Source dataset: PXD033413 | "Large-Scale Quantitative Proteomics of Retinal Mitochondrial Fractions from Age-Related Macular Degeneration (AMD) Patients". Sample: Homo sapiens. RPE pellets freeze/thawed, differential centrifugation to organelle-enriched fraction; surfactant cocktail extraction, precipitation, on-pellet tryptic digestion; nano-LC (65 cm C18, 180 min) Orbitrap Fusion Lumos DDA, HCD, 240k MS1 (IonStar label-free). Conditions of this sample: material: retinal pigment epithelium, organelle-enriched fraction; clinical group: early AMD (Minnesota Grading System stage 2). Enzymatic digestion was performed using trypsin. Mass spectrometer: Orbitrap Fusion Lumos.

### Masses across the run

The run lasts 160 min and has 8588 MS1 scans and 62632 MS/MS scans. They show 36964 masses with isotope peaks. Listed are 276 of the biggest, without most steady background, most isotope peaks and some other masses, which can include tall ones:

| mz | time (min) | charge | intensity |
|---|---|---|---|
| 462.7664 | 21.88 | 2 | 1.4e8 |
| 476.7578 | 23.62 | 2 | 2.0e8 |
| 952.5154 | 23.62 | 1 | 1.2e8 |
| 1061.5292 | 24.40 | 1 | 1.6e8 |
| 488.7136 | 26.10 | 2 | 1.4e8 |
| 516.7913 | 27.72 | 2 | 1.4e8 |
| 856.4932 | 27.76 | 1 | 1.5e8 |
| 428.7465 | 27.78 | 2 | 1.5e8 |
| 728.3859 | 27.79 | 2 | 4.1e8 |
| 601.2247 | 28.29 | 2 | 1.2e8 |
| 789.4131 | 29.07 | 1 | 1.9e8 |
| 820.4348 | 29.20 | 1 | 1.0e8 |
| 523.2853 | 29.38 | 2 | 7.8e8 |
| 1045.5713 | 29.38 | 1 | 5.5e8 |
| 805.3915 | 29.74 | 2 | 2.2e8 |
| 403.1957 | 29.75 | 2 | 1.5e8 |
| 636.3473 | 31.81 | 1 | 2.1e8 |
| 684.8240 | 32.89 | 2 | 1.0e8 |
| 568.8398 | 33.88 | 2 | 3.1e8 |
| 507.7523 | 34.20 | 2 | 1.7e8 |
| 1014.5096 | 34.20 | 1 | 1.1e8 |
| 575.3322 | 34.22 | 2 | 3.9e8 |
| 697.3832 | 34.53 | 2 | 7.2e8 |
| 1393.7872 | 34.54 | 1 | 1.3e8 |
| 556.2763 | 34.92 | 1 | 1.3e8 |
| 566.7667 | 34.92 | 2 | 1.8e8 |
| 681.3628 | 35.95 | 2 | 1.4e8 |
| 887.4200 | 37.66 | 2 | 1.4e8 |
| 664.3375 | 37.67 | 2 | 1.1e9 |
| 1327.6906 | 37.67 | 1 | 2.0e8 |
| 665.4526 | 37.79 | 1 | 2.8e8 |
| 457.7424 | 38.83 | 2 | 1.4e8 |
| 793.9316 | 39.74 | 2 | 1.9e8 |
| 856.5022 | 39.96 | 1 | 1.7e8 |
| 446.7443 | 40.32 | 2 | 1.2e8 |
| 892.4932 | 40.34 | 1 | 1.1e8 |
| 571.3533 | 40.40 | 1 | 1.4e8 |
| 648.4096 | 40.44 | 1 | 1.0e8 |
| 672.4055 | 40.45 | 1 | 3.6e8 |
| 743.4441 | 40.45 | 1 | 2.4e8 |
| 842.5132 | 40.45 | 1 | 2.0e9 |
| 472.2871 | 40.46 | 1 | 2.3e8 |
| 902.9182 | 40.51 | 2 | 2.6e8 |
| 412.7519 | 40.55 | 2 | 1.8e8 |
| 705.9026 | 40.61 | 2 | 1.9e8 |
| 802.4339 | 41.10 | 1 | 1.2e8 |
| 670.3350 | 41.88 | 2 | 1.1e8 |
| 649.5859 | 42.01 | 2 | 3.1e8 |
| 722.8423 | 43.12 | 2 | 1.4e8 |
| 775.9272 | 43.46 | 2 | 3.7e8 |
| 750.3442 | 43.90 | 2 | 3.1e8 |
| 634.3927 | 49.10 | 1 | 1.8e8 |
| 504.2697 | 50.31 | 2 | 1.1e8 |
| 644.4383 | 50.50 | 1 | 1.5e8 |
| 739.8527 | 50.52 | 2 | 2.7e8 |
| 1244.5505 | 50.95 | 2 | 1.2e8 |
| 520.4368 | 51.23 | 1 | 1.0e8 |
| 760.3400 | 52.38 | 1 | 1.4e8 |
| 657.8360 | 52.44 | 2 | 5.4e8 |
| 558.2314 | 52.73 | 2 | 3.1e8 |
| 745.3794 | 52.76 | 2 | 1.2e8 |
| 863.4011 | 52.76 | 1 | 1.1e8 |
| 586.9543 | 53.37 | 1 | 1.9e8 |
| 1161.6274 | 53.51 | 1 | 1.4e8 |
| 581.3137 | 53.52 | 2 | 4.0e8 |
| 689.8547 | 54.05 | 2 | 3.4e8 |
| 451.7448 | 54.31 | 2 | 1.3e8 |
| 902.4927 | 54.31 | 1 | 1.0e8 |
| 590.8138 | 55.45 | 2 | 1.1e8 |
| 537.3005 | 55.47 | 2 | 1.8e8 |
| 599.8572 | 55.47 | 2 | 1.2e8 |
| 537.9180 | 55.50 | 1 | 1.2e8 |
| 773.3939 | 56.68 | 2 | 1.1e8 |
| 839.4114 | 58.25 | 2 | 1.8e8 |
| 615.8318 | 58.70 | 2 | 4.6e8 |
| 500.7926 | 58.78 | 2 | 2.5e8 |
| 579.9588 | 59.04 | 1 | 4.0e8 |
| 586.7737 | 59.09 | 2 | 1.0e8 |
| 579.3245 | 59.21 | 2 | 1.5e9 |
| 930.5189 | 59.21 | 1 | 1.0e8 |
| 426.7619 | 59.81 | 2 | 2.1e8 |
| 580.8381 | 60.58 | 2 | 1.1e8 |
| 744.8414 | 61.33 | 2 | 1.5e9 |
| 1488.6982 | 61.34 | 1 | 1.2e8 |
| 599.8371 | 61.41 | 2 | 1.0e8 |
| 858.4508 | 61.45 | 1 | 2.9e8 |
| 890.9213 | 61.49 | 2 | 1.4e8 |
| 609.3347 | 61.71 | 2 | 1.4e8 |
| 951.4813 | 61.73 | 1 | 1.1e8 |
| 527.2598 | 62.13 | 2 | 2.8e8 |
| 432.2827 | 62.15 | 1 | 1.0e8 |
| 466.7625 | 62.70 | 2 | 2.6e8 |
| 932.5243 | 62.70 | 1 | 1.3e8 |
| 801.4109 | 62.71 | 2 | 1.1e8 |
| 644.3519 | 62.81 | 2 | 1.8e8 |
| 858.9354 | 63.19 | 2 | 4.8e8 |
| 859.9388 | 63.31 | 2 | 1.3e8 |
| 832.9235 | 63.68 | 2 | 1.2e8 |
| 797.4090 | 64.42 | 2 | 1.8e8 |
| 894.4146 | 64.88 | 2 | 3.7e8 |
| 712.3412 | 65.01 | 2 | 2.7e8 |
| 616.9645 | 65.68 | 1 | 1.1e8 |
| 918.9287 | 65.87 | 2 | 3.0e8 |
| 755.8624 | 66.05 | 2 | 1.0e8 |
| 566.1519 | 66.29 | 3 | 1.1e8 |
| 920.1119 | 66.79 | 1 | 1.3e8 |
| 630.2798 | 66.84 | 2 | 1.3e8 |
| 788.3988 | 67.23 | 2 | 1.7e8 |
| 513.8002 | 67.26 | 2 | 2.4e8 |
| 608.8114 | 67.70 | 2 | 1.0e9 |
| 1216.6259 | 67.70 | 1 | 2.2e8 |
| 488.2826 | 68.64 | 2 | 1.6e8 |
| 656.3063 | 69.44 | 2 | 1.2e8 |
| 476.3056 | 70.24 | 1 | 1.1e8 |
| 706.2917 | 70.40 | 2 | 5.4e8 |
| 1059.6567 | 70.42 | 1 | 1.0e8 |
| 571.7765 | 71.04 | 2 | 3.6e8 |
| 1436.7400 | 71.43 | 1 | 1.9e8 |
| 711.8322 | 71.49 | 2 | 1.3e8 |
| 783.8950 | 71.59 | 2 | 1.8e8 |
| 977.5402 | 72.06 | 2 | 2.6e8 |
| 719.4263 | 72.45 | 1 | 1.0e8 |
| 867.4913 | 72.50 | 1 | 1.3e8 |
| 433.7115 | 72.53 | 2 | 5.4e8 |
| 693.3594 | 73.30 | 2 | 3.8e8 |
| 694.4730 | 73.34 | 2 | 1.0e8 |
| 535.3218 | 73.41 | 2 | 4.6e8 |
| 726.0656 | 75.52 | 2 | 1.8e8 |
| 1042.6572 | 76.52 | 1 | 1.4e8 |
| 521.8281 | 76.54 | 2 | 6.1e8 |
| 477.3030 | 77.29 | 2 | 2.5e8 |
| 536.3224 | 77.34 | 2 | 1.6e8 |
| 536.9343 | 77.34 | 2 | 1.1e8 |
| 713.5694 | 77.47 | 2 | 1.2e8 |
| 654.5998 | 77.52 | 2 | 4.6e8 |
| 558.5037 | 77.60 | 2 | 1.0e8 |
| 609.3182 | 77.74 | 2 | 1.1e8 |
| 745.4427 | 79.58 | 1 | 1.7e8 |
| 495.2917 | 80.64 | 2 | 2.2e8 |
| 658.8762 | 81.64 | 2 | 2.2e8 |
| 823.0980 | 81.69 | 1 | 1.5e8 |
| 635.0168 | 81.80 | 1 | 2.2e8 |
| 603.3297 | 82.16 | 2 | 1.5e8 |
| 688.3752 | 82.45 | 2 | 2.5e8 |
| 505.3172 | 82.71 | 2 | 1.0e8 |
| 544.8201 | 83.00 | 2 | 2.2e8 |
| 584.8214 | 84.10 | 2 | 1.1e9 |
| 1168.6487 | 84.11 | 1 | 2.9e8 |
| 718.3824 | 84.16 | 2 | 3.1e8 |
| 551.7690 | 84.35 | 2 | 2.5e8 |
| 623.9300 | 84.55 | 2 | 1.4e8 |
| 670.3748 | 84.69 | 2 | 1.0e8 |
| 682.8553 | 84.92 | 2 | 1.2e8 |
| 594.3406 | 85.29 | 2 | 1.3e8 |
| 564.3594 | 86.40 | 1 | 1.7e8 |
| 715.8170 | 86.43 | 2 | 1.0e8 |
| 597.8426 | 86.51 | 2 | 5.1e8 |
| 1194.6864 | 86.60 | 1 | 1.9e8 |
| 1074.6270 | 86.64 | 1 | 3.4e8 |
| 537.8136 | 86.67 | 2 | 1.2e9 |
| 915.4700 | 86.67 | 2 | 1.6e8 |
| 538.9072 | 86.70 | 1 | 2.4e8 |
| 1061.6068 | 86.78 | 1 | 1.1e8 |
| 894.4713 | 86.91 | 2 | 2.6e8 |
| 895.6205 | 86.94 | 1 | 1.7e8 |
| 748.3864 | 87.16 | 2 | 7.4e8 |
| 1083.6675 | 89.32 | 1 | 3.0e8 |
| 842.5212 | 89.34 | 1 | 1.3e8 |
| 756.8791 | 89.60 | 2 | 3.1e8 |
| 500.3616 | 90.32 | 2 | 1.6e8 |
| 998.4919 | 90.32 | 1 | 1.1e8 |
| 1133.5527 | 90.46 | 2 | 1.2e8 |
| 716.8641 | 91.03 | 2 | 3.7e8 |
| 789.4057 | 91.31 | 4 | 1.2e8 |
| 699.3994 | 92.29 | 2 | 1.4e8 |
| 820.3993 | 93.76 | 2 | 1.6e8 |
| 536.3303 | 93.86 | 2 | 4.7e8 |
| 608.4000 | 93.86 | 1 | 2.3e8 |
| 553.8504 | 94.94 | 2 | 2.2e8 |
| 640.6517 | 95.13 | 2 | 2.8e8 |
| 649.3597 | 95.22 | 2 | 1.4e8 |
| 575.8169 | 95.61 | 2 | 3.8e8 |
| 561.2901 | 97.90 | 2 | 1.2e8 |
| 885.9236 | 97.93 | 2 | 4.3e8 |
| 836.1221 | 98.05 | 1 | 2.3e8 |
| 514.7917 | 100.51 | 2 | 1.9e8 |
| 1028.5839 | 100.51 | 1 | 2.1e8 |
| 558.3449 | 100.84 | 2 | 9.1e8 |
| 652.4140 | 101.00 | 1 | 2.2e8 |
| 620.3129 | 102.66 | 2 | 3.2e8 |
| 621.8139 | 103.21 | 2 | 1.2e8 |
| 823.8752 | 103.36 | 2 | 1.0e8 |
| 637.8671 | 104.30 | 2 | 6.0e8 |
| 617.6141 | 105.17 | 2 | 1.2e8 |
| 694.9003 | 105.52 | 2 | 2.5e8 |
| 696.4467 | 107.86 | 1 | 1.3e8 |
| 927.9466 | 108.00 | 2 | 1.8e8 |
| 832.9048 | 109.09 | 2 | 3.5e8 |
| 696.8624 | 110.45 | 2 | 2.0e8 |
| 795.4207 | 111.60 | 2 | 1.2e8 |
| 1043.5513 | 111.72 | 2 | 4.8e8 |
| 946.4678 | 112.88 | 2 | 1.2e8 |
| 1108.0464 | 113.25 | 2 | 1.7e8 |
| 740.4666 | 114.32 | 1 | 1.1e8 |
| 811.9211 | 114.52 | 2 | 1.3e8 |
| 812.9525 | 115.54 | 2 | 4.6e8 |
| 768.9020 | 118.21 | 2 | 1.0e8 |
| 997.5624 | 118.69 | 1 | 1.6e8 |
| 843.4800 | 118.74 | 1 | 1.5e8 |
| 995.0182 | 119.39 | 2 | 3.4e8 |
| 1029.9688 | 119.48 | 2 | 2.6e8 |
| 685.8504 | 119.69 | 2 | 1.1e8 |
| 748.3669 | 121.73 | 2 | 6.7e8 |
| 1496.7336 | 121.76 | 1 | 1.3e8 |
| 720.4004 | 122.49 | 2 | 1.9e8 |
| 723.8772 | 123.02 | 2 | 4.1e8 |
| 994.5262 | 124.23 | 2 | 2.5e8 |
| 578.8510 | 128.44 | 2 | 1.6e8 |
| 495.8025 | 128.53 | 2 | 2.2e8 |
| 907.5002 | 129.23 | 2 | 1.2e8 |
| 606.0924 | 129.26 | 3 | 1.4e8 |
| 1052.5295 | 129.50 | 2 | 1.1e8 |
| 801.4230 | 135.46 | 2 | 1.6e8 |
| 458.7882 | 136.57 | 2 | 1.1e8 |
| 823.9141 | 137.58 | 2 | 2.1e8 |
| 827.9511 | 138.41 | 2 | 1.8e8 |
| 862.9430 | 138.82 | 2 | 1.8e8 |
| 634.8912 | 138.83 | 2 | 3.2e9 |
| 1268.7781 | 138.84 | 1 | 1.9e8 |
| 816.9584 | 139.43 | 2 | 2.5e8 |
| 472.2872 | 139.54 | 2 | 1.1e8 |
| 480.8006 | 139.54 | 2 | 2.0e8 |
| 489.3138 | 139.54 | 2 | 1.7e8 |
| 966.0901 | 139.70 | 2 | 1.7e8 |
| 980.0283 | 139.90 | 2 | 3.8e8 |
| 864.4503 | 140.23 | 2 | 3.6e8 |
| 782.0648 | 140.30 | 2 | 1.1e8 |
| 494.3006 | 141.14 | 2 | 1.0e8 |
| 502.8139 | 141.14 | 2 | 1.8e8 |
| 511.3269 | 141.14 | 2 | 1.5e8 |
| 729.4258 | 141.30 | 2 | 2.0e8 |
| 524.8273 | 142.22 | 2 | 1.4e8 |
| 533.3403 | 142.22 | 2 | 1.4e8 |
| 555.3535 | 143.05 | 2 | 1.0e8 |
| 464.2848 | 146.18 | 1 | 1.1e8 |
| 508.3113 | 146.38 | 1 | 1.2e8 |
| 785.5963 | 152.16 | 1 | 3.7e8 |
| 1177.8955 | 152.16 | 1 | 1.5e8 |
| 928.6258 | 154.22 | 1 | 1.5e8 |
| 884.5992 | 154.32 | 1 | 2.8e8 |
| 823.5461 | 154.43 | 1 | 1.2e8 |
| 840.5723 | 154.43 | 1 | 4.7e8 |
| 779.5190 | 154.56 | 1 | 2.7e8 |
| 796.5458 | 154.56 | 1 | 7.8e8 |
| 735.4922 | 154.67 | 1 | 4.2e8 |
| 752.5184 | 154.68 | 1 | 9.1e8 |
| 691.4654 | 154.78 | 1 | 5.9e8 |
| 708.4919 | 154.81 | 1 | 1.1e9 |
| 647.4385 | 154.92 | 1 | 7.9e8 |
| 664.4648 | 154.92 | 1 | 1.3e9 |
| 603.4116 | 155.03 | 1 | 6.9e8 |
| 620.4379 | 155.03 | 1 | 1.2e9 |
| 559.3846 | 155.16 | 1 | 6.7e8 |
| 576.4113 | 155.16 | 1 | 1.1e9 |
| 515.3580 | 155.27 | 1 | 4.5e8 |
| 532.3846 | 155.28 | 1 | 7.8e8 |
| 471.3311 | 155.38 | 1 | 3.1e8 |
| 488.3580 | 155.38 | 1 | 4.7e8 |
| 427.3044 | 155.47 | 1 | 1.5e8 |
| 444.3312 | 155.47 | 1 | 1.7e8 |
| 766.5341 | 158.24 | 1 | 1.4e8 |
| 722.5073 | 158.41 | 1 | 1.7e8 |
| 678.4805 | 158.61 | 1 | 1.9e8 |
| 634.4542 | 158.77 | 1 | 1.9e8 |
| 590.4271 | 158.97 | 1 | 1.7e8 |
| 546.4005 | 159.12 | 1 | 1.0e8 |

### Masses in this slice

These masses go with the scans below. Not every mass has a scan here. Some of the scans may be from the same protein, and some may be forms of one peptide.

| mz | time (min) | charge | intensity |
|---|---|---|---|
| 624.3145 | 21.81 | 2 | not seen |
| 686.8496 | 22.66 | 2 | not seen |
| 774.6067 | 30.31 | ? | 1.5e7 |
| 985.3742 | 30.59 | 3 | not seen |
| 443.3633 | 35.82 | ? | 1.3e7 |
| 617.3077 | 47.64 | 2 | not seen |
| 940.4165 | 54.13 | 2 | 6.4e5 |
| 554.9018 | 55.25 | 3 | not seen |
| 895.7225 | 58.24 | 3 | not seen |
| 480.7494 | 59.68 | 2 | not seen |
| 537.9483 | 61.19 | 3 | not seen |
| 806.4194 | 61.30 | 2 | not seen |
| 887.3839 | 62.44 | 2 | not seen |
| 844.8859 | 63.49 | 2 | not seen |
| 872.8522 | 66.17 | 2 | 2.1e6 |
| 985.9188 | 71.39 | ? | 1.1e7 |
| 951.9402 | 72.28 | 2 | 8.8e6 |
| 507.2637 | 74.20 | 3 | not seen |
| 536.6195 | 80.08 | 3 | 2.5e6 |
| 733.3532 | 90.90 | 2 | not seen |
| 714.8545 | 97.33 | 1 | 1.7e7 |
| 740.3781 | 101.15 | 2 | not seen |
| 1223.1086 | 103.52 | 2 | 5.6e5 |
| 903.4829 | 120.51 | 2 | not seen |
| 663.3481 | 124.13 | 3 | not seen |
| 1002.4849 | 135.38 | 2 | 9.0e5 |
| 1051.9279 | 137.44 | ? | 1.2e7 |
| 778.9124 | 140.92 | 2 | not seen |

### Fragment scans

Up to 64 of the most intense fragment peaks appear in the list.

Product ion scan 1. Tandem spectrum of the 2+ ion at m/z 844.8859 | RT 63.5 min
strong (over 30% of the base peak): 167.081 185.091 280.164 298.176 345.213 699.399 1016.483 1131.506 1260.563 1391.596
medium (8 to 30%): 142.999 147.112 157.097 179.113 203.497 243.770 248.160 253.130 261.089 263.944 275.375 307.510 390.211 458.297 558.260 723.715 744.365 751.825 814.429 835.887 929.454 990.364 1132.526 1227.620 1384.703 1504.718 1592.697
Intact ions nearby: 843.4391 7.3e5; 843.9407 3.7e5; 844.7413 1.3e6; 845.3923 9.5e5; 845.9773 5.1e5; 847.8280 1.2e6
Best match: PSLMEDSDDGPSLPTK (prob. 99%)
Source protein: Protein RER1 (RER1, O15258)
Peak identities: [(147.112, "y1"), (248.160, "y2"), (345.213, "y3"), (458.297, "y4"), (699.399, "y7"), (814.429, "y8"), (929.454, "y9"), (1016.483, "y10"), (1131.506, "y11"), (1260.563, "y12"), (1391.596, "y13"), (185.091, "b2"), (298.176, "b3"), (558.260, "b5"), (990.364, "b9"), (167.081, "b2-18"), (280.164, "b3-18"), (157.097, "a2"), (835.887, "p-18^2+"), (261.089, "internal-ME")]

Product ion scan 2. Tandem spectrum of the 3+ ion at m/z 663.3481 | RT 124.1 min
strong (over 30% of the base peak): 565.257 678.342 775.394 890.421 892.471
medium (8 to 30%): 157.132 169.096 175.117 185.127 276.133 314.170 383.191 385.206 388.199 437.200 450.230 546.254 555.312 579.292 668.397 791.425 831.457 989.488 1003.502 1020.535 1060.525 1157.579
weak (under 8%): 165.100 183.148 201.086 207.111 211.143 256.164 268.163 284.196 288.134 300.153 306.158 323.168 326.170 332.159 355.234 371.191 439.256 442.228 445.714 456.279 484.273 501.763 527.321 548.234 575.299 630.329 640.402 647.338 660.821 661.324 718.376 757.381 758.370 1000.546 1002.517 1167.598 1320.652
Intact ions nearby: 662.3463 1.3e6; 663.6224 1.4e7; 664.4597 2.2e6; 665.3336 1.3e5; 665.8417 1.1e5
Best match: AIAELGIYPAVDPLDSTSR (prob. 99%)
Source protein: ATP synthase F(1) complex subunit beta, mitochondrial (ATP5F1B, P06576)
Peak identities: [(175.117, "y1"), (450.230, "y4"), (565.257, "y5"), (678.342, "y6"), (775.394, "y7"), (388.199, "y7^2+"), (890.421, "y8"), (445.714, "y8^2+"), (989.488, "y9"), (1060.525, "y10"), (1157.579, "y11"), (579.292, "y11^2+"), (1320.652, "y12"), (660.821, "y12^2+"), (185.127, "b2"), (256.164, "b3"), (385.206, "b4"), (555.312, "b6"), (668.397, "b7"), (831.457, "b8"), (548.234, "y5-17"), (757.381, "y7-18"), (758.370, "y7-17"), (437.200, "y8-17^2+"), (157.132, "a2"), (527.321, "a6"), (640.402, "a7"), (169.096, "internal-PA"), (183.148, "internal-PL-28"), (201.086, "internal-AE"), (211.143, "internal-PL"), (268.163, "internal-PAV"), (284.196, "internal-LGI"), (300.153, "internal-ELG"), (314.170, "internal-IAE"), (326.170, "internal-DPL"), (332.159, "internal-YPA"), (371.191, "internal-AELG"), (383.191, "internal-PAVD"), (661.324, "y12^2+ isotope")]

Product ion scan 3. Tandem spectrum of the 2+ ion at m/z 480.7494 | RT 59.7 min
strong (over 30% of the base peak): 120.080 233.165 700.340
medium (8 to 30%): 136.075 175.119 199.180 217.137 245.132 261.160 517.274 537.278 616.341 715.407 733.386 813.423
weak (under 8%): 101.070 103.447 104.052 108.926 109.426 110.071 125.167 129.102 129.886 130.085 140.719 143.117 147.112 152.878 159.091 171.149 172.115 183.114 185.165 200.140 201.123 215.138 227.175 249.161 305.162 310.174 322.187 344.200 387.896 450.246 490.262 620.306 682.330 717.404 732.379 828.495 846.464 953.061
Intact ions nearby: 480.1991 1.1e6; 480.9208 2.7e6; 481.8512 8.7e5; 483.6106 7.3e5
Best match: FLYSQFR (prob. 99%)
Source protein: Phospholipid-transporting ATPase IA (ATP8A1, Q9Y2Q0)
Peak identities: [(175.119, "y1"), (322.187, "y2"), (450.246, "y3"), (537.278, "y4"), (700.340, "y5"), (813.423, "y6"), (261.160, "b2"), (305.162, "y2-17"), (682.330, "y5-18"), (233.165, "a2"), (101.070, "immonium Q"), (120.080, "immonium F"), (136.075, "immonium Y")]

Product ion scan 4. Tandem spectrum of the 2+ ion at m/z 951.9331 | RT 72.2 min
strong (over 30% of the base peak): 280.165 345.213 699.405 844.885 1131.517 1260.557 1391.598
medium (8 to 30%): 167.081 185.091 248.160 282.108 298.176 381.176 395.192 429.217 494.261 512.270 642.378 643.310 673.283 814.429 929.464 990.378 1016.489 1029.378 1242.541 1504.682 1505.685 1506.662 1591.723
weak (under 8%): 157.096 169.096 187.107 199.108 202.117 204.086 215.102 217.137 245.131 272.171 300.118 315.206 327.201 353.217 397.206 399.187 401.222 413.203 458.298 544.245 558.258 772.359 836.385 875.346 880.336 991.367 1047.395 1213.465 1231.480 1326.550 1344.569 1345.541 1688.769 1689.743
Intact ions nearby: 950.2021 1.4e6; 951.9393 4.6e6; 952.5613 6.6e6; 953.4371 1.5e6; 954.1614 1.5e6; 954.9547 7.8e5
Relative to scan 1, the neutral mass is about 214.09 Da heavier. Recurring here: scan 1's y4, y7, y8, y9, y10, y11, y12 and y13. Moved by the same mass: scan 1's b2 to 399.187 (b4 here), b3 to 512.270 (b5 here), b5 to 772.359 (b7 here).
Best match: VDPSLMEDSDDGPSLPTK (prob. 99%)
Source protein: Protein RER1 (RER1, O15258)
Peak identities: [(248.160, "y2"), (345.213, "y3"), (458.298, "y4"), (642.378, "y6"), (699.405, "y7"), (814.429, "y8"), (929.464, "y9"), (1016.489, "y10"), (1131.517, "y11"), (1260.557, "y12"), (1391.598, "y13"), (1504.682, "y14"), (1591.723, "y15"), (1688.769, "y16"), (844.885, "y16^2+"), (215.102, "b2"), (399.187, "b4"), (512.270, "b5"), (643.310, "b6"), (772.359, "b7"), (327.201, "y3-18"), (1242.541, "y12-18"), (381.176, "b4-18"), (494.261, "b5-18"), (187.107, "a2"), (157.096, "internal-PS-28"), (167.081, "internal-PS-18"), (185.091, "internal-PS"), (199.108, "internal-PT"), (217.137, "internal-LM-28"), (245.131, "internal-LM"), (280.165, "internal-PSL-18"), (282.108, "internal-DPS-18"), (298.176, "internal-PSL"), (300.118, "internal-DPS"), (413.203, "internal-DPSL"), (429.217, "internal-PSLM"), (558.258, "internal-PSLME"), (673.283, "internal-PSLMED"), (1505.685, "y14 isotope")]

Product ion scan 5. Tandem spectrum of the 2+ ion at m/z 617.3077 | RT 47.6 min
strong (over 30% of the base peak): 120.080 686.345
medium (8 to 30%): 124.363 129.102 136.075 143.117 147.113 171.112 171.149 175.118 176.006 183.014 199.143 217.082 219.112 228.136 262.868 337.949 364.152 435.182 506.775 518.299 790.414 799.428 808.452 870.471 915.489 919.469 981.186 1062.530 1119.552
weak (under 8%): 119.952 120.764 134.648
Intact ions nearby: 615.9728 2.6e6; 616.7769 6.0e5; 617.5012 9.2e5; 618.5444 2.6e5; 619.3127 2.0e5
Best match: TDFALPNQEAK (prob. 99%)
Source protein: Volume-regulated anion channel subunit LRRC8D (LRRC8D, Q7L1W4)
Peak identities: [(147.113, "y1"), (686.345, "y6"), (799.428, "y7"), (870.471, "y8"), (217.082, "b2"), (364.152, "b3"), (435.182, "b4"), (129.102, "y1-18"), (219.112, "internal-FA"), (120.080, "immonium F")]

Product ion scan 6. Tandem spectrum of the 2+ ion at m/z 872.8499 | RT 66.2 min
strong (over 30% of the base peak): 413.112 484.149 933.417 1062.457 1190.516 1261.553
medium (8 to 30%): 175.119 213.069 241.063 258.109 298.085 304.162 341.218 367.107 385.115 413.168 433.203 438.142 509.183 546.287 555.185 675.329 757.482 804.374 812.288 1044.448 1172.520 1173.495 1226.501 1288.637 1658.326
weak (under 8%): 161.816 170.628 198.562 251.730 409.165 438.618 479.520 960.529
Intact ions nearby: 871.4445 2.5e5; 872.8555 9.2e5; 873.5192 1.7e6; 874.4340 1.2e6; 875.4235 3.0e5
Best match: C[Pyro-carbamidomethyl]PGDAAQEEEELEER (prob. 75%); or anything else (prob. 25%)
Source protein: Chondroadherin-like protein (CHADL, Q6NUI6), if the peptide is right
Peak identities: [(175.119, "y1"), (304.162, "y2"), (433.203, "y3"), (546.287, "y4"), (675.329, "y5"), (804.374, "y6"), (933.417, "y7"), (1062.457, "y8"), (1190.516, "y9"), (1261.553, "y10"), (241.063, "b2"), (298.085, "b3"), (413.112, "b4"), (484.149, "b5"), (555.185, "b6"), (812.288, "b8"), (1044.448, "y8-18"), (1173.495, "y9-17"), (213.069, "a2"), (385.115, "a4"), (258.109, "internal-QE")]

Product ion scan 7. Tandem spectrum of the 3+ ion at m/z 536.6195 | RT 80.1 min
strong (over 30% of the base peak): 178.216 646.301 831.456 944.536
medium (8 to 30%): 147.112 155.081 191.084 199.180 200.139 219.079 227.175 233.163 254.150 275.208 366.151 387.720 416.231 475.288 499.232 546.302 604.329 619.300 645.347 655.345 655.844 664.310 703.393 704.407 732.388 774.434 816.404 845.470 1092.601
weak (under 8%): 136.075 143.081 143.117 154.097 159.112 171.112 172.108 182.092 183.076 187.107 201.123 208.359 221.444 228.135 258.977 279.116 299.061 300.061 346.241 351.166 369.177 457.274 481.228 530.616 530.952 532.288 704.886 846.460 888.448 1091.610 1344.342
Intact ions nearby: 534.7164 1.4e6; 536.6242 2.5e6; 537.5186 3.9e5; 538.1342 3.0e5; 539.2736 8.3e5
Best match: QAVSMFLGAVEEAKK (prob. 99%)
Source protein: Alpha-aminoadipic semialdehyde dehydrogenase (ALDH7A1, P49419)
Peak identities: [(147.112, "y1"), (275.208, "y2"), (346.241, "y3"), (475.288, "y4"), (604.329, "y5"), (703.393, "y6"), (774.434, "y7"), (387.720, "y7^2+"), (831.456, "y8"), (416.231, "y8^2+"), (944.536, "y9"), (1091.610, "y10"), (546.302, "y10^2+"), (655.345, "y12^2+"), (704.886, "y13^2+"), (664.310, "b6"), (457.274, "y4-18"), (182.092, "b2-18"), (183.076, "b2-17"), (369.177, "b4-17"), (499.232, "b5-18"), (646.301, "b6-18"), (816.404, "b8-18"), (172.108, "a2"), (530.616, "p-18^3+"), (530.952, "p-17^3+"), (143.117, "internal-AV-28"), (159.112, "internal-VS-28"), (171.112, "internal-AV"), (187.107, "internal-VS"), (191.084, "internal-SM-28"), (200.139, "internal-AK"), (219.079, "internal-SM"), (228.135, "internal-GAV"), (279.116, "internal-MF")]

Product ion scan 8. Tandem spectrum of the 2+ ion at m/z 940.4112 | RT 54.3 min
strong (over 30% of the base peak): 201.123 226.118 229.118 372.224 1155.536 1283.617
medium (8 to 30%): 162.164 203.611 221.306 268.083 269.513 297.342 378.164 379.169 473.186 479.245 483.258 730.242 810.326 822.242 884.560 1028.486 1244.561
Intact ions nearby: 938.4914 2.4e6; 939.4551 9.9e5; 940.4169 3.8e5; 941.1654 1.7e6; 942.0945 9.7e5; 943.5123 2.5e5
Best match: DIEDYDTADNDLQPQK (prob. 90%)
Source protein: Rhodopsin kinase GRK1 (GRK1, Q15835)
Peak identities: [(372.224, "y3"), (1028.486, "y9"), (1244.561, "y11"), (229.118, "b2"), (473.186, "b4"), (483.258, "y4-17"), (201.123, "a2"), (226.118, "internal-QP")]

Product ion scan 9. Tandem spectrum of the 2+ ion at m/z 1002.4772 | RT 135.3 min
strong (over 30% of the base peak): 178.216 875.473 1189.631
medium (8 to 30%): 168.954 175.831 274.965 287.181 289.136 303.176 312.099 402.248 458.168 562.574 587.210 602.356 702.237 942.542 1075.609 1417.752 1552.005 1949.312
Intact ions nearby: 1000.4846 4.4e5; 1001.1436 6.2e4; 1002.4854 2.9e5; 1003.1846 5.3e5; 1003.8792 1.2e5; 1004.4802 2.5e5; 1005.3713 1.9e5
Best match: EEAC[Carbamidomethyl]PGISDTMVAQLVQR (prob. 55%); or anything else (prob. 45%)
Source protein: Serine/threonine-protein kinase 24 (STK24, Q9Y6E0), if the peptide is right
Peak identities: [(303.176, "y2"), (402.248, "y3"), (1417.752, "y13"), (587.210, "b5")]

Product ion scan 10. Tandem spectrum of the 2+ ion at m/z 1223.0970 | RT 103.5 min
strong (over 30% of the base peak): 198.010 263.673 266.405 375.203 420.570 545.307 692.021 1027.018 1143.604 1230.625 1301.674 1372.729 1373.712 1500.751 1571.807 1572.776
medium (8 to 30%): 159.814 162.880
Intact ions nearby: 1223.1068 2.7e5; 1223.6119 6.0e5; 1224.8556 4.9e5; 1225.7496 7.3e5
Best match: ELQEM[Oxidation]VQAQAASGEELAVAVAER (prob. 90%)
Source protein: Retinaldehyde-binding protein 1 (RLBP1, P12271)
Peak identities: [(375.203, "y3"), (545.307, "y5"), (1143.604, "y11"), (1230.625, "y12"), (1301.674, "y13"), (1372.729, "y14"), (1500.751, "y15"), (1571.807, "y16")]

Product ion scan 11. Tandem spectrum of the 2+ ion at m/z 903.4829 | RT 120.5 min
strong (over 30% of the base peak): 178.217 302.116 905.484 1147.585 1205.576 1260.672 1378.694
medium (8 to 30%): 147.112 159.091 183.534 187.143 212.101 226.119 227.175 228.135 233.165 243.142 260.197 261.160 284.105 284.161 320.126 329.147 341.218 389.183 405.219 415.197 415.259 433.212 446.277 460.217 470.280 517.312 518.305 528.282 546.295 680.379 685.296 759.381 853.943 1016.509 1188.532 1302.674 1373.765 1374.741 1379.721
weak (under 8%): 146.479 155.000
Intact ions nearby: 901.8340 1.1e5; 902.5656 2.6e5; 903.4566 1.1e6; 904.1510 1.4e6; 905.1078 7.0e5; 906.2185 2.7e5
Best match: MSTLLINQPQYAWLK (prob. 99%)
Source protein: Alpha-aminoadipic semialdehyde dehydrogenase (ALDH7A1, P49419)
Peak identities: [(147.112, "y1"), (260.197, "y2"), (446.277, "y3"), (517.312, "y4"), (680.379, "y5"), (905.484, "y7"), (1147.585, "y9"), (1260.672, "y10"), (1373.765, "y11"), (320.126, "b3"), (433.212, "b4"), (546.295, "b5"), (1016.509, "y8-17"), (302.116, "b3-18"), (415.197, "b4-18"), (528.282, "b5-18"), (405.219, "a4"), (226.119, "internal-QP"), (227.175, "internal-LL"), (228.135, "internal-IN"), (341.218, "internal-LIN"), (389.183, "internal-PQY"), (460.217, "internal-PQYA"), (759.381, "internal-PQYAWL"), (159.091, "immonium W")]

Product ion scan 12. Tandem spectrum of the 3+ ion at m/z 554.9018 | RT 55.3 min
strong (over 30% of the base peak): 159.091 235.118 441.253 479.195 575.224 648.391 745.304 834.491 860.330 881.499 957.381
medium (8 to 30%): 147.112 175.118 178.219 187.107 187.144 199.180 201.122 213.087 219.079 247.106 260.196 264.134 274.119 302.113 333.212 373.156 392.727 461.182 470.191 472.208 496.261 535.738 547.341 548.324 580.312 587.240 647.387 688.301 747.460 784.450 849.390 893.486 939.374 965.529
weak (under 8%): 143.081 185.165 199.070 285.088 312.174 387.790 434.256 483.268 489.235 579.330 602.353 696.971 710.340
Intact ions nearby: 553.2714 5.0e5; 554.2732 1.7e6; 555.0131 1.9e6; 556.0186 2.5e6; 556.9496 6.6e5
Best match: QYWDIPDGTDC[Carbamidomethyl]HR (prob. 99%)
Source protein: NADH dehydrogenase [ubiquinone] 1 alpha subcomplex subunit 11 (NDUFA11, Q86Y39)
Peak identities: [(175.118, "y1"), (312.174, "y2"), (472.208, "y3"), (587.240, "y4"), (745.304, "y6"), (373.156, "y6^2+"), (860.330, "y7"), (957.381, "y8"), (479.195, "y8^2+"), (535.738, "y9^2+"), (939.374, "y8-18"), (470.191, "y8-18^2+"), (274.119, "b2-18"), (461.182, "b3-17"), (575.224, "b4-18"), (688.301, "b5-18"), (264.134, "a2"), (159.091, "immonium W")]

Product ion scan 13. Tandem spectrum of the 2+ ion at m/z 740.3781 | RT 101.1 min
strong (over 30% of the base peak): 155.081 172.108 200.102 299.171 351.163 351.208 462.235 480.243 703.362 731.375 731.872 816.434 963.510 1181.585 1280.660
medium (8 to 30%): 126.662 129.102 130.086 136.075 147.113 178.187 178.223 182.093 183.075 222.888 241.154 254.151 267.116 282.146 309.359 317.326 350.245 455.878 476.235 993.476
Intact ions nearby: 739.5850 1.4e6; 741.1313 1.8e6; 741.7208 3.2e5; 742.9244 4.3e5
Relative to scan 7, this peptide measures about 128.10 Da lighter. The peaks in common include scan 7's y1. Moved by the same mass: that scan's y5 to 476.235 (y4 here), y8 to 703.362 (y7 here), y10 to 963.510 (y9 here).
Best match: QAVSMFLGAVEEAK (prob. 99%)
Source protein: Alpha-aminoadipic semialdehyde dehydrogenase (ALDH7A1, P49419)
Peak identities: [(147.113, "y1"), (476.235, "y4"), (703.362, "y7"), (963.510, "y9"), (1181.585, "y11"), (1280.660, "y12"), (200.102, "b2"), (299.171, "b3"), (129.102, "y1-18"), (130.086, "y1-17"), (182.093, "b2-18"), (183.075, "b2-17"), (282.146, "b3-17"), (172.108, "a2"), (731.375, "p-18^2+"), (731.872, "p-17^2+")]

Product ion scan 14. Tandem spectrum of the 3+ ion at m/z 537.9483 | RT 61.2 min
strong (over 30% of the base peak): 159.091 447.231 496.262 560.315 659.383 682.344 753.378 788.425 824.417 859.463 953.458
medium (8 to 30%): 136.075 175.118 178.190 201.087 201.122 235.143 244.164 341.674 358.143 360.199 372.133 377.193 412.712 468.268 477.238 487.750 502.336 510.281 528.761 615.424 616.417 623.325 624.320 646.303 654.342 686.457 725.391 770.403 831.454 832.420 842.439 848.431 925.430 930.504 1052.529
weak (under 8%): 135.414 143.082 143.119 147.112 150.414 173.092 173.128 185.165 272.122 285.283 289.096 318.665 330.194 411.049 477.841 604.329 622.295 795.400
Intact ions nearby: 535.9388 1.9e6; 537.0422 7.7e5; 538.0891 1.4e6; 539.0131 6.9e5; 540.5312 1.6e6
Best match: RGPGGAWAAEVISNAR (prob. 99%)
Source protein: Serum amyloid A-2 protein (SAA2, P0DJI9)
Peak identities: [(175.118, "y1"), (360.199, "y3"), (447.231, "y4"), (560.315, "y5"), (659.383, "y6"), (330.194, "y6^2+"), (788.425, "y7"), (859.463, "y8"), (930.504, "y9"), (496.262, "b6"), (682.344, "b7"), (341.674, "b7^2+"), (753.378, "b8"), (377.193, "b8^2+"), (824.417, "b9"), (412.712, "b9^2+"), (953.458, "b10"), (1052.529, "b11"), (842.439, "y8-17"), (468.268, "a6"), (654.342, "a7"), (143.082, "internal-AA"), (173.092, "internal-AE-28"), (173.128, "internal-IS-28"), (201.087, "internal-AE"), (201.122, "internal-IS"), (272.122, "internal-AAE"), (159.091, "immonium W")]

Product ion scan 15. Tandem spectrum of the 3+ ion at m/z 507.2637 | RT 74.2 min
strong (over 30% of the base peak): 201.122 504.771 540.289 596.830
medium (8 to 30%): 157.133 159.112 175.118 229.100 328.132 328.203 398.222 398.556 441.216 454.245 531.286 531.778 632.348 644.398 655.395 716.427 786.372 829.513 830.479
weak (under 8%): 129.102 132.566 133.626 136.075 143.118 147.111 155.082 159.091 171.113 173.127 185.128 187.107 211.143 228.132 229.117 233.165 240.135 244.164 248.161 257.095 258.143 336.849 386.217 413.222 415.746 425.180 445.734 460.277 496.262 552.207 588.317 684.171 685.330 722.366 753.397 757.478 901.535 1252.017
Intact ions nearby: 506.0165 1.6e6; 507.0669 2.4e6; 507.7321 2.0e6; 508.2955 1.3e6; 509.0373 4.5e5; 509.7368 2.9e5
Best match: C[Pyro-carbamidomethyl]LALATHDNPLRR (prob. 75%); or anything else (prob. 25%)
Source protein: Sarcoplasmic/endoplasmic reticulum calcium ATPase 2 (ATP2A2, P16615), if the peptide is right
Peak identities: [(175.118, "y1"), (655.395, "y5"), (328.203, "y5^2+"), (454.245, "y7^2+"), (504.771, "y8^2+"), (540.289, "y9^2+"), (596.830, "y10^2+"), (398.222, "y10^3+"), (632.348, "y11^2+"), (257.095, "b2"), (328.132, "b3"), (441.216, "b4"), (753.397, "y6-17"), (445.734, "y7-17^2+"), (496.262, "y8-17^2+"), (531.286, "y9-18^2+"), (531.778, "y9-17^2+"), (588.317, "y10-17^2+"), (229.100, "a2"), (413.222, "a4"), (157.133, "internal-LA-28"), (185.128, "internal-LA"), (211.143, "internal-PL"), (425.180, "internal-ATHD"), (398.556, "y10^3+ isotope")]

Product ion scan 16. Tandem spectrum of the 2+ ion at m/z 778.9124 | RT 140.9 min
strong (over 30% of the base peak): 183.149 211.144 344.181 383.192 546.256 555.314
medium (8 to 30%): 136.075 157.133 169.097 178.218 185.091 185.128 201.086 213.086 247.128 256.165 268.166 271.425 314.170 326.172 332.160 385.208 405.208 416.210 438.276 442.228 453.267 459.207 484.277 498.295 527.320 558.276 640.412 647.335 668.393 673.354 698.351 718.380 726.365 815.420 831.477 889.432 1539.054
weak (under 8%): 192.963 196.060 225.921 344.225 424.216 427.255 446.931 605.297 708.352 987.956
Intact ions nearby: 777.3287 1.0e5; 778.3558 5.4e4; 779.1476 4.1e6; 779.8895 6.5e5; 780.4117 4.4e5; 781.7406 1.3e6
Against scan 2, the neutral mass is about 431.21 Da lighter. The peaks in common include that scan's b2, b3, b4, b6 and b7. Shifted by that mass: that scan's y6 to 247.128 (y2 here), y7 to 344.181 (y3 here), y8 to 459.207 (y4 here), y9 to 558.276 (y5 here), y11 to 726.365 (y7 here).
Best match: AIAELGIYPAVDPLD (prob. 99%)
Source protein: ATP synthase F(1) complex subunit beta, mitochondrial (ATP5F1B, P06576)
Peak identities: [(247.128, "y2"), (344.181, "y3"), (459.207, "y4"), (558.276, "y5"), (726.365, "y7"), (889.432, "y8"), (185.128, "b2"), (256.165, "b3"), (385.208, "b4"), (498.295, "b5"), (555.314, "b6"), (668.393, "b7"), (326.172, "y3-18"), (708.352, "y7-18"), (157.133, "a2"), (527.320, "a6"), (169.097, "internal-PA"), (183.149, "internal-PL-28"), (185.091, "internal-DP-28"), (201.086, "internal-AE"), (211.144, "internal-PL"), (213.086, "internal-DP"), (268.166, "internal-PAV"), (314.170, "internal-IAE"), (332.160, "internal-YPA"), (383.192, "internal-PAVD"), (427.255, "internal-IAEL"), (136.075, "immonium Y")]

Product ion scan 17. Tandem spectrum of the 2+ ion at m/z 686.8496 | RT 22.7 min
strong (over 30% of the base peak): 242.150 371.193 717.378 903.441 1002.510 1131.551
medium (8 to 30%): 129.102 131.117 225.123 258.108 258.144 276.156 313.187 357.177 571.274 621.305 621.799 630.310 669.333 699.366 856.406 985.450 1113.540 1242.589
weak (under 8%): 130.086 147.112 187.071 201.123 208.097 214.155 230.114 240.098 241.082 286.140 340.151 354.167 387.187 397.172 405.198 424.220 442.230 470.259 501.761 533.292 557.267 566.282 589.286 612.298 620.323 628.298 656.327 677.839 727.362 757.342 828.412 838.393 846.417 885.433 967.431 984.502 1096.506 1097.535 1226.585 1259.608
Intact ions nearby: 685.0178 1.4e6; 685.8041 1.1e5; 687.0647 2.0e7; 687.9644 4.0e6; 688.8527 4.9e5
Best match: IQEVGEPSKEEK (prob. 99%)
Source protein: Translocation protein SEC62 (SEC62, Q99442)
Peak identities: [(147.112, "y1"), (276.156, "y2"), (405.198, "y3"), (533.292, "y4"), (620.323, "y5"), (717.378, "y6"), (846.417, "y7"), (903.441, "y8"), (1002.510, "y9"), (501.761, "y9^2+"), (1131.551, "y10"), (566.282, "y10^2+"), (1259.608, "y11"), (630.310, "y11^2+"), (242.150, "b2"), (371.193, "b3"), (470.259, "b4"), (656.327, "b6"), (1097.535, "b10"), (1226.585, "b11"), (129.102, "y1-18"), (130.086, "y1-17"), (258.144, "y2-18"), (387.187, "y3-18"), (699.366, "y6-18"), (828.412, "y7-18"), (885.433, "y8-18"), (984.502, "y9-18"), (1113.540, "y10-18"), (557.267, "y10-18^2+"), (1242.589, "y11-17"), (621.305, "y11-18^2+"), (621.799, "y11-17^2+"), (225.123, "b2-17"), (354.167, "b3-17"), (214.155, "a2"), (677.839, "p-18^2+"), (187.071, "internal-GE"), (230.114, "internal-QE-28"), (240.098, "internal-QE-18"), (258.108, "internal-QE"), (286.140, "internal-EVG"), (313.187, "internal-PSK"), (357.177, "internal-QEV"), (442.230, "internal-EPSK"), (571.274, "internal-PSKEE")]

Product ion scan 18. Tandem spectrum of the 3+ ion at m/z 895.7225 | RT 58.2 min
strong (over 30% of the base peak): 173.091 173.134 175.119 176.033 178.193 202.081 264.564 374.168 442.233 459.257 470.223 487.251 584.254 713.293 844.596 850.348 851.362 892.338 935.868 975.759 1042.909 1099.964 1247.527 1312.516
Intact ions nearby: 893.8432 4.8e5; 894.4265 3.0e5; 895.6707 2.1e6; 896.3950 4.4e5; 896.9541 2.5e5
Best match: no confident match

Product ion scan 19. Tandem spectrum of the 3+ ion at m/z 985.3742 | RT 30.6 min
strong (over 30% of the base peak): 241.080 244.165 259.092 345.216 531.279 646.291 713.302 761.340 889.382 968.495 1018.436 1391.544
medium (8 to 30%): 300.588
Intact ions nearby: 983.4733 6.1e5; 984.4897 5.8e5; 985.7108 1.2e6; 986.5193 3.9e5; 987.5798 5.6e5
Best match: EELEQQTDGDC[Carbamidomethyl]EEDEEEENDGETPK (prob. 90%)
Source protein: Translocation protein SEC62 (SEC62, Q99442)
Peak identities: [(244.165, "y2"), (345.216, "y3"), (531.279, "y5"), (889.382, "y8"), (1018.436, "y9"), (1391.544, "y12"), (259.092, "b2"), (241.080, "b2-18")]

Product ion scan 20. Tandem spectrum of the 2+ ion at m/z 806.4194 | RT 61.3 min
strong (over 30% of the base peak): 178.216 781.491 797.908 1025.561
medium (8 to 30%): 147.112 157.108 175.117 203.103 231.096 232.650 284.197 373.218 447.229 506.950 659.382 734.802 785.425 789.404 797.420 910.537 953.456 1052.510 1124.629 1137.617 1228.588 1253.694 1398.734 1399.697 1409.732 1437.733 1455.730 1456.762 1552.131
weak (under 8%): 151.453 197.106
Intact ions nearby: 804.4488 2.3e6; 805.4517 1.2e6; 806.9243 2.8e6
The same neutral mass as scan 14, in a different charge state and at about the same time. Recurring here: that scan's b10, b11, y1, y4 and y6.
Best match: RGPGGAWAAEVISNAR (prob. 90%)
Source protein: Serum amyloid A-2 protein (SAA2, P0DJI9)
Peak identities: [(175.117, "y1"), (447.229, "y4"), (659.382, "y6"), (1398.734, "y14"), (1455.730, "y15"), (953.456, "b10"), (1052.510, "b11"), (1437.733, "b15"), (157.108, "y1-18"), (197.106, "b2-17"), (1409.732, "a15"), (797.420, "p-18^2+"), (797.908, "p-17^2+")]

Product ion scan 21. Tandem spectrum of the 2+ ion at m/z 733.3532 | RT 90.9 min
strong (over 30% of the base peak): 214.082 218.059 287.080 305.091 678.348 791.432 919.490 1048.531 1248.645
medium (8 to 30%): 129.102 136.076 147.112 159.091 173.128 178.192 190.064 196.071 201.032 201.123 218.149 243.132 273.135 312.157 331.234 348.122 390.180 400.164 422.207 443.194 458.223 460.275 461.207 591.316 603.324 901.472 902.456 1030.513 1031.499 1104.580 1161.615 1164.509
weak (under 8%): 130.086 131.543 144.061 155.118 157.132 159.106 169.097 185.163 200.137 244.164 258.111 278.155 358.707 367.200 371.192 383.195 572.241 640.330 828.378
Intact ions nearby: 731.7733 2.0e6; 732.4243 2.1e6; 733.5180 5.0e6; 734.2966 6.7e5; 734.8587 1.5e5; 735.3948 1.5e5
Best match: GC[Carbamidomethyl]SLEQISMELAK (prob. 99%)
Source protein: Solute carrier family 2, facilitated glucose transporter member 12 (SLC2A12, Q8TD20)
Peak identities: [(147.112, "y1"), (218.149, "y2"), (331.234, "y3"), (460.275, "y4"), (591.316, "y5"), (678.348, "y6"), (791.432, "y7"), (919.490, "y8"), (1048.531, "y9"), (1161.615, "y10"), (1248.645, "y11"), (218.059, "b2"), (305.091, "b3"), (129.102, "y1-18"), (130.086, "y1-17"), (200.137, "y2-18"), (201.123, "y2-17"), (901.472, "y8-18"), (902.456, "y8-17"), (1030.513, "y9-18"), (1031.499, "y9-17"), (287.080, "b3-18"), (400.164, "b4-18"), (190.064, "a2"), (243.132, "internal-LE"), (348.122, "internal-SME"), (371.192, "internal-LEQ"), (458.223, "internal-SLEQ"), (461.207, "internal-ISME")]

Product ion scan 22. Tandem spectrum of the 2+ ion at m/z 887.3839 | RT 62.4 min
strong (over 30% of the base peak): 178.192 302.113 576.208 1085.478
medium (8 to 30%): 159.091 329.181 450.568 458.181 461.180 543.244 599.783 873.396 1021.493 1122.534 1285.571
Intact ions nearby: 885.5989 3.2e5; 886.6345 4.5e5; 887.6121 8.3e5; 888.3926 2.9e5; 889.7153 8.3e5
Best match: [Gln->pyro-Glu]-QYWDIPDGTDC[Carbamidomethyl]HRK (prob. 90%)
Source protein: NADH dehydrogenase [ubiquinone] 1 alpha subcomplex subunit 11 (NDUFA11, Q86Y39)
Peak identities: [(873.396, "y7"), (1085.478, "y9"), (543.244, "y9^2+"), (599.783, "y10^2+"), (461.180, "b3"), (576.208, "b4"), (302.113, "internal-WD"), (159.091, "immonium W")]

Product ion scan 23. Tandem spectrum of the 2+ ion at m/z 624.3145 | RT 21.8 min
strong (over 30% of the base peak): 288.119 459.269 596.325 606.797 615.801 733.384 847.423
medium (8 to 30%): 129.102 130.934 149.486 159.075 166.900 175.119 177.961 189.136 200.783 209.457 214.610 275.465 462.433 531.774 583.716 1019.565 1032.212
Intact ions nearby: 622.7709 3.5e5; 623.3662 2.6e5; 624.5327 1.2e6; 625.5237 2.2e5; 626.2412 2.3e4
Best match: GETLNHHVNAR (prob. 98%)
Source protein: Retinol dehydrogenase 13 (RDH13, Q8NBN7)
Peak identities: [(175.119, "y1"), (459.269, "y4"), (596.325, "y5"), (733.384, "y6"), (847.423, "y7"), (288.119, "b3"), (159.075, "a2"), (615.801, "p-17^2+")]

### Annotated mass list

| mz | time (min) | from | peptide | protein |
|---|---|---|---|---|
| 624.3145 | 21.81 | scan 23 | GETLNHHVNAR | RDH13 |
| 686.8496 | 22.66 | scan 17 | IQEVGEPSKEEK | SEC62 |
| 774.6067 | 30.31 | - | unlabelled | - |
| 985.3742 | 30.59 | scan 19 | EELEQQTDGDC[Carbamidomethyl]EEDEEEENDGETPK | SEC62 |
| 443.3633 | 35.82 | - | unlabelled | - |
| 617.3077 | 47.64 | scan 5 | TDFALPNQEAK | LRRC8D |
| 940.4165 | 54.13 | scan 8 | DIEDYDTADNDLQPQK | GRK1 |
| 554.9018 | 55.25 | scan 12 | QYWDIPDGTDC[Carbamidomethyl]HR | NDUFA11 |
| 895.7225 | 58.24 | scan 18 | unlabelled | - |
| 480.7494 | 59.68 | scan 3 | FLYSQFR | ATP8A1 |
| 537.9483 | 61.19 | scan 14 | RGPGGAWAAEVISNAR | SAA2 |
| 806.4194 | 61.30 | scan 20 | RGPGGAWAAEVISNAR | SAA2 |
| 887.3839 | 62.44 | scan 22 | [Gln->pyro-Glu]-QYWDIPDGTDC[Carbamidomethyl]HRK | NDUFA11 |
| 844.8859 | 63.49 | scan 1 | PSLMEDSDDGPSLPTK | RER1 |
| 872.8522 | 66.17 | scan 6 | C[Pyro-carbamidomethyl]PGDAAQEEEELEER (uncertain) | CHADL, if the peptide is right |
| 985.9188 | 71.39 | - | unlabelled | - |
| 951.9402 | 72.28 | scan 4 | VDPSLMEDSDDGPSLPTK | RER1 |
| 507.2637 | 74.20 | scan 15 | C[Pyro-carbamidomethyl]LALATHDNPLRR (uncertain) | ATP2A2, if the peptide is right |
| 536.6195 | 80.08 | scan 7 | QAVSMFLGAVEEAKK | ALDH7A1 |
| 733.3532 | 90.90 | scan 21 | GC[Carbamidomethyl]SLEQISMELAK | SLC2A12 |
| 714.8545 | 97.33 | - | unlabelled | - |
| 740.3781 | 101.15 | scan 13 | QAVSMFLGAVEEAK | ALDH7A1 |
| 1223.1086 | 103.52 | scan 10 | ELQEM[Oxidation]VQAQAASGEELAVAVAER | RLBP1 |
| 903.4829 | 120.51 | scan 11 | MSTLLINQPQYAWLK | ALDH7A1 |
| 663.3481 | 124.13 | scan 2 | AIAELGIYPAVDPLDSTSR | ATP5F1B |
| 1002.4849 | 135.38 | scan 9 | EEAC[Carbamidomethyl]PGISDTMVAQLVQR (uncertain) | STK24, if the peptide is right |
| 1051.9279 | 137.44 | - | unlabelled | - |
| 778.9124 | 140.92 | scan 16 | AIAELGIYPAVDPLD | ATP5F1B |

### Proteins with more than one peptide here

- Scans 1 and 4: 2 peptides of Protein RER1 (RER1, O15258). These scans cover residues 87-104 of its 196 residues.
- Scans 2 and 16: 2 peptides of ATP synthase F(1) complex subunit beta, mitochondrial (ATP5F1B, P06576). These scans cover residues 388-406 of its 529 residues.
- Scans 7, 11 and 13: 3 peptides of Alpha-aminoadipic semialdehyde dehydrogenase (ALDH7A1, P49419). These scans cover residues 29-43 and 376-390 of its 539 residues.
- Scans 12 and 22: 2 peptides of NADH dehydrogenase [ubiquinone] 1 alpha subcomplex subunit 11 (NDUFA11, Q86Y39). These scans cover residues 8-21 of its 141 residues.
- Scans 17 and 19: 2 peptides of Translocation protein SEC62 (SEC62, Q99442). These scans cover residues 11-22 and 369-393 of its 399 residues.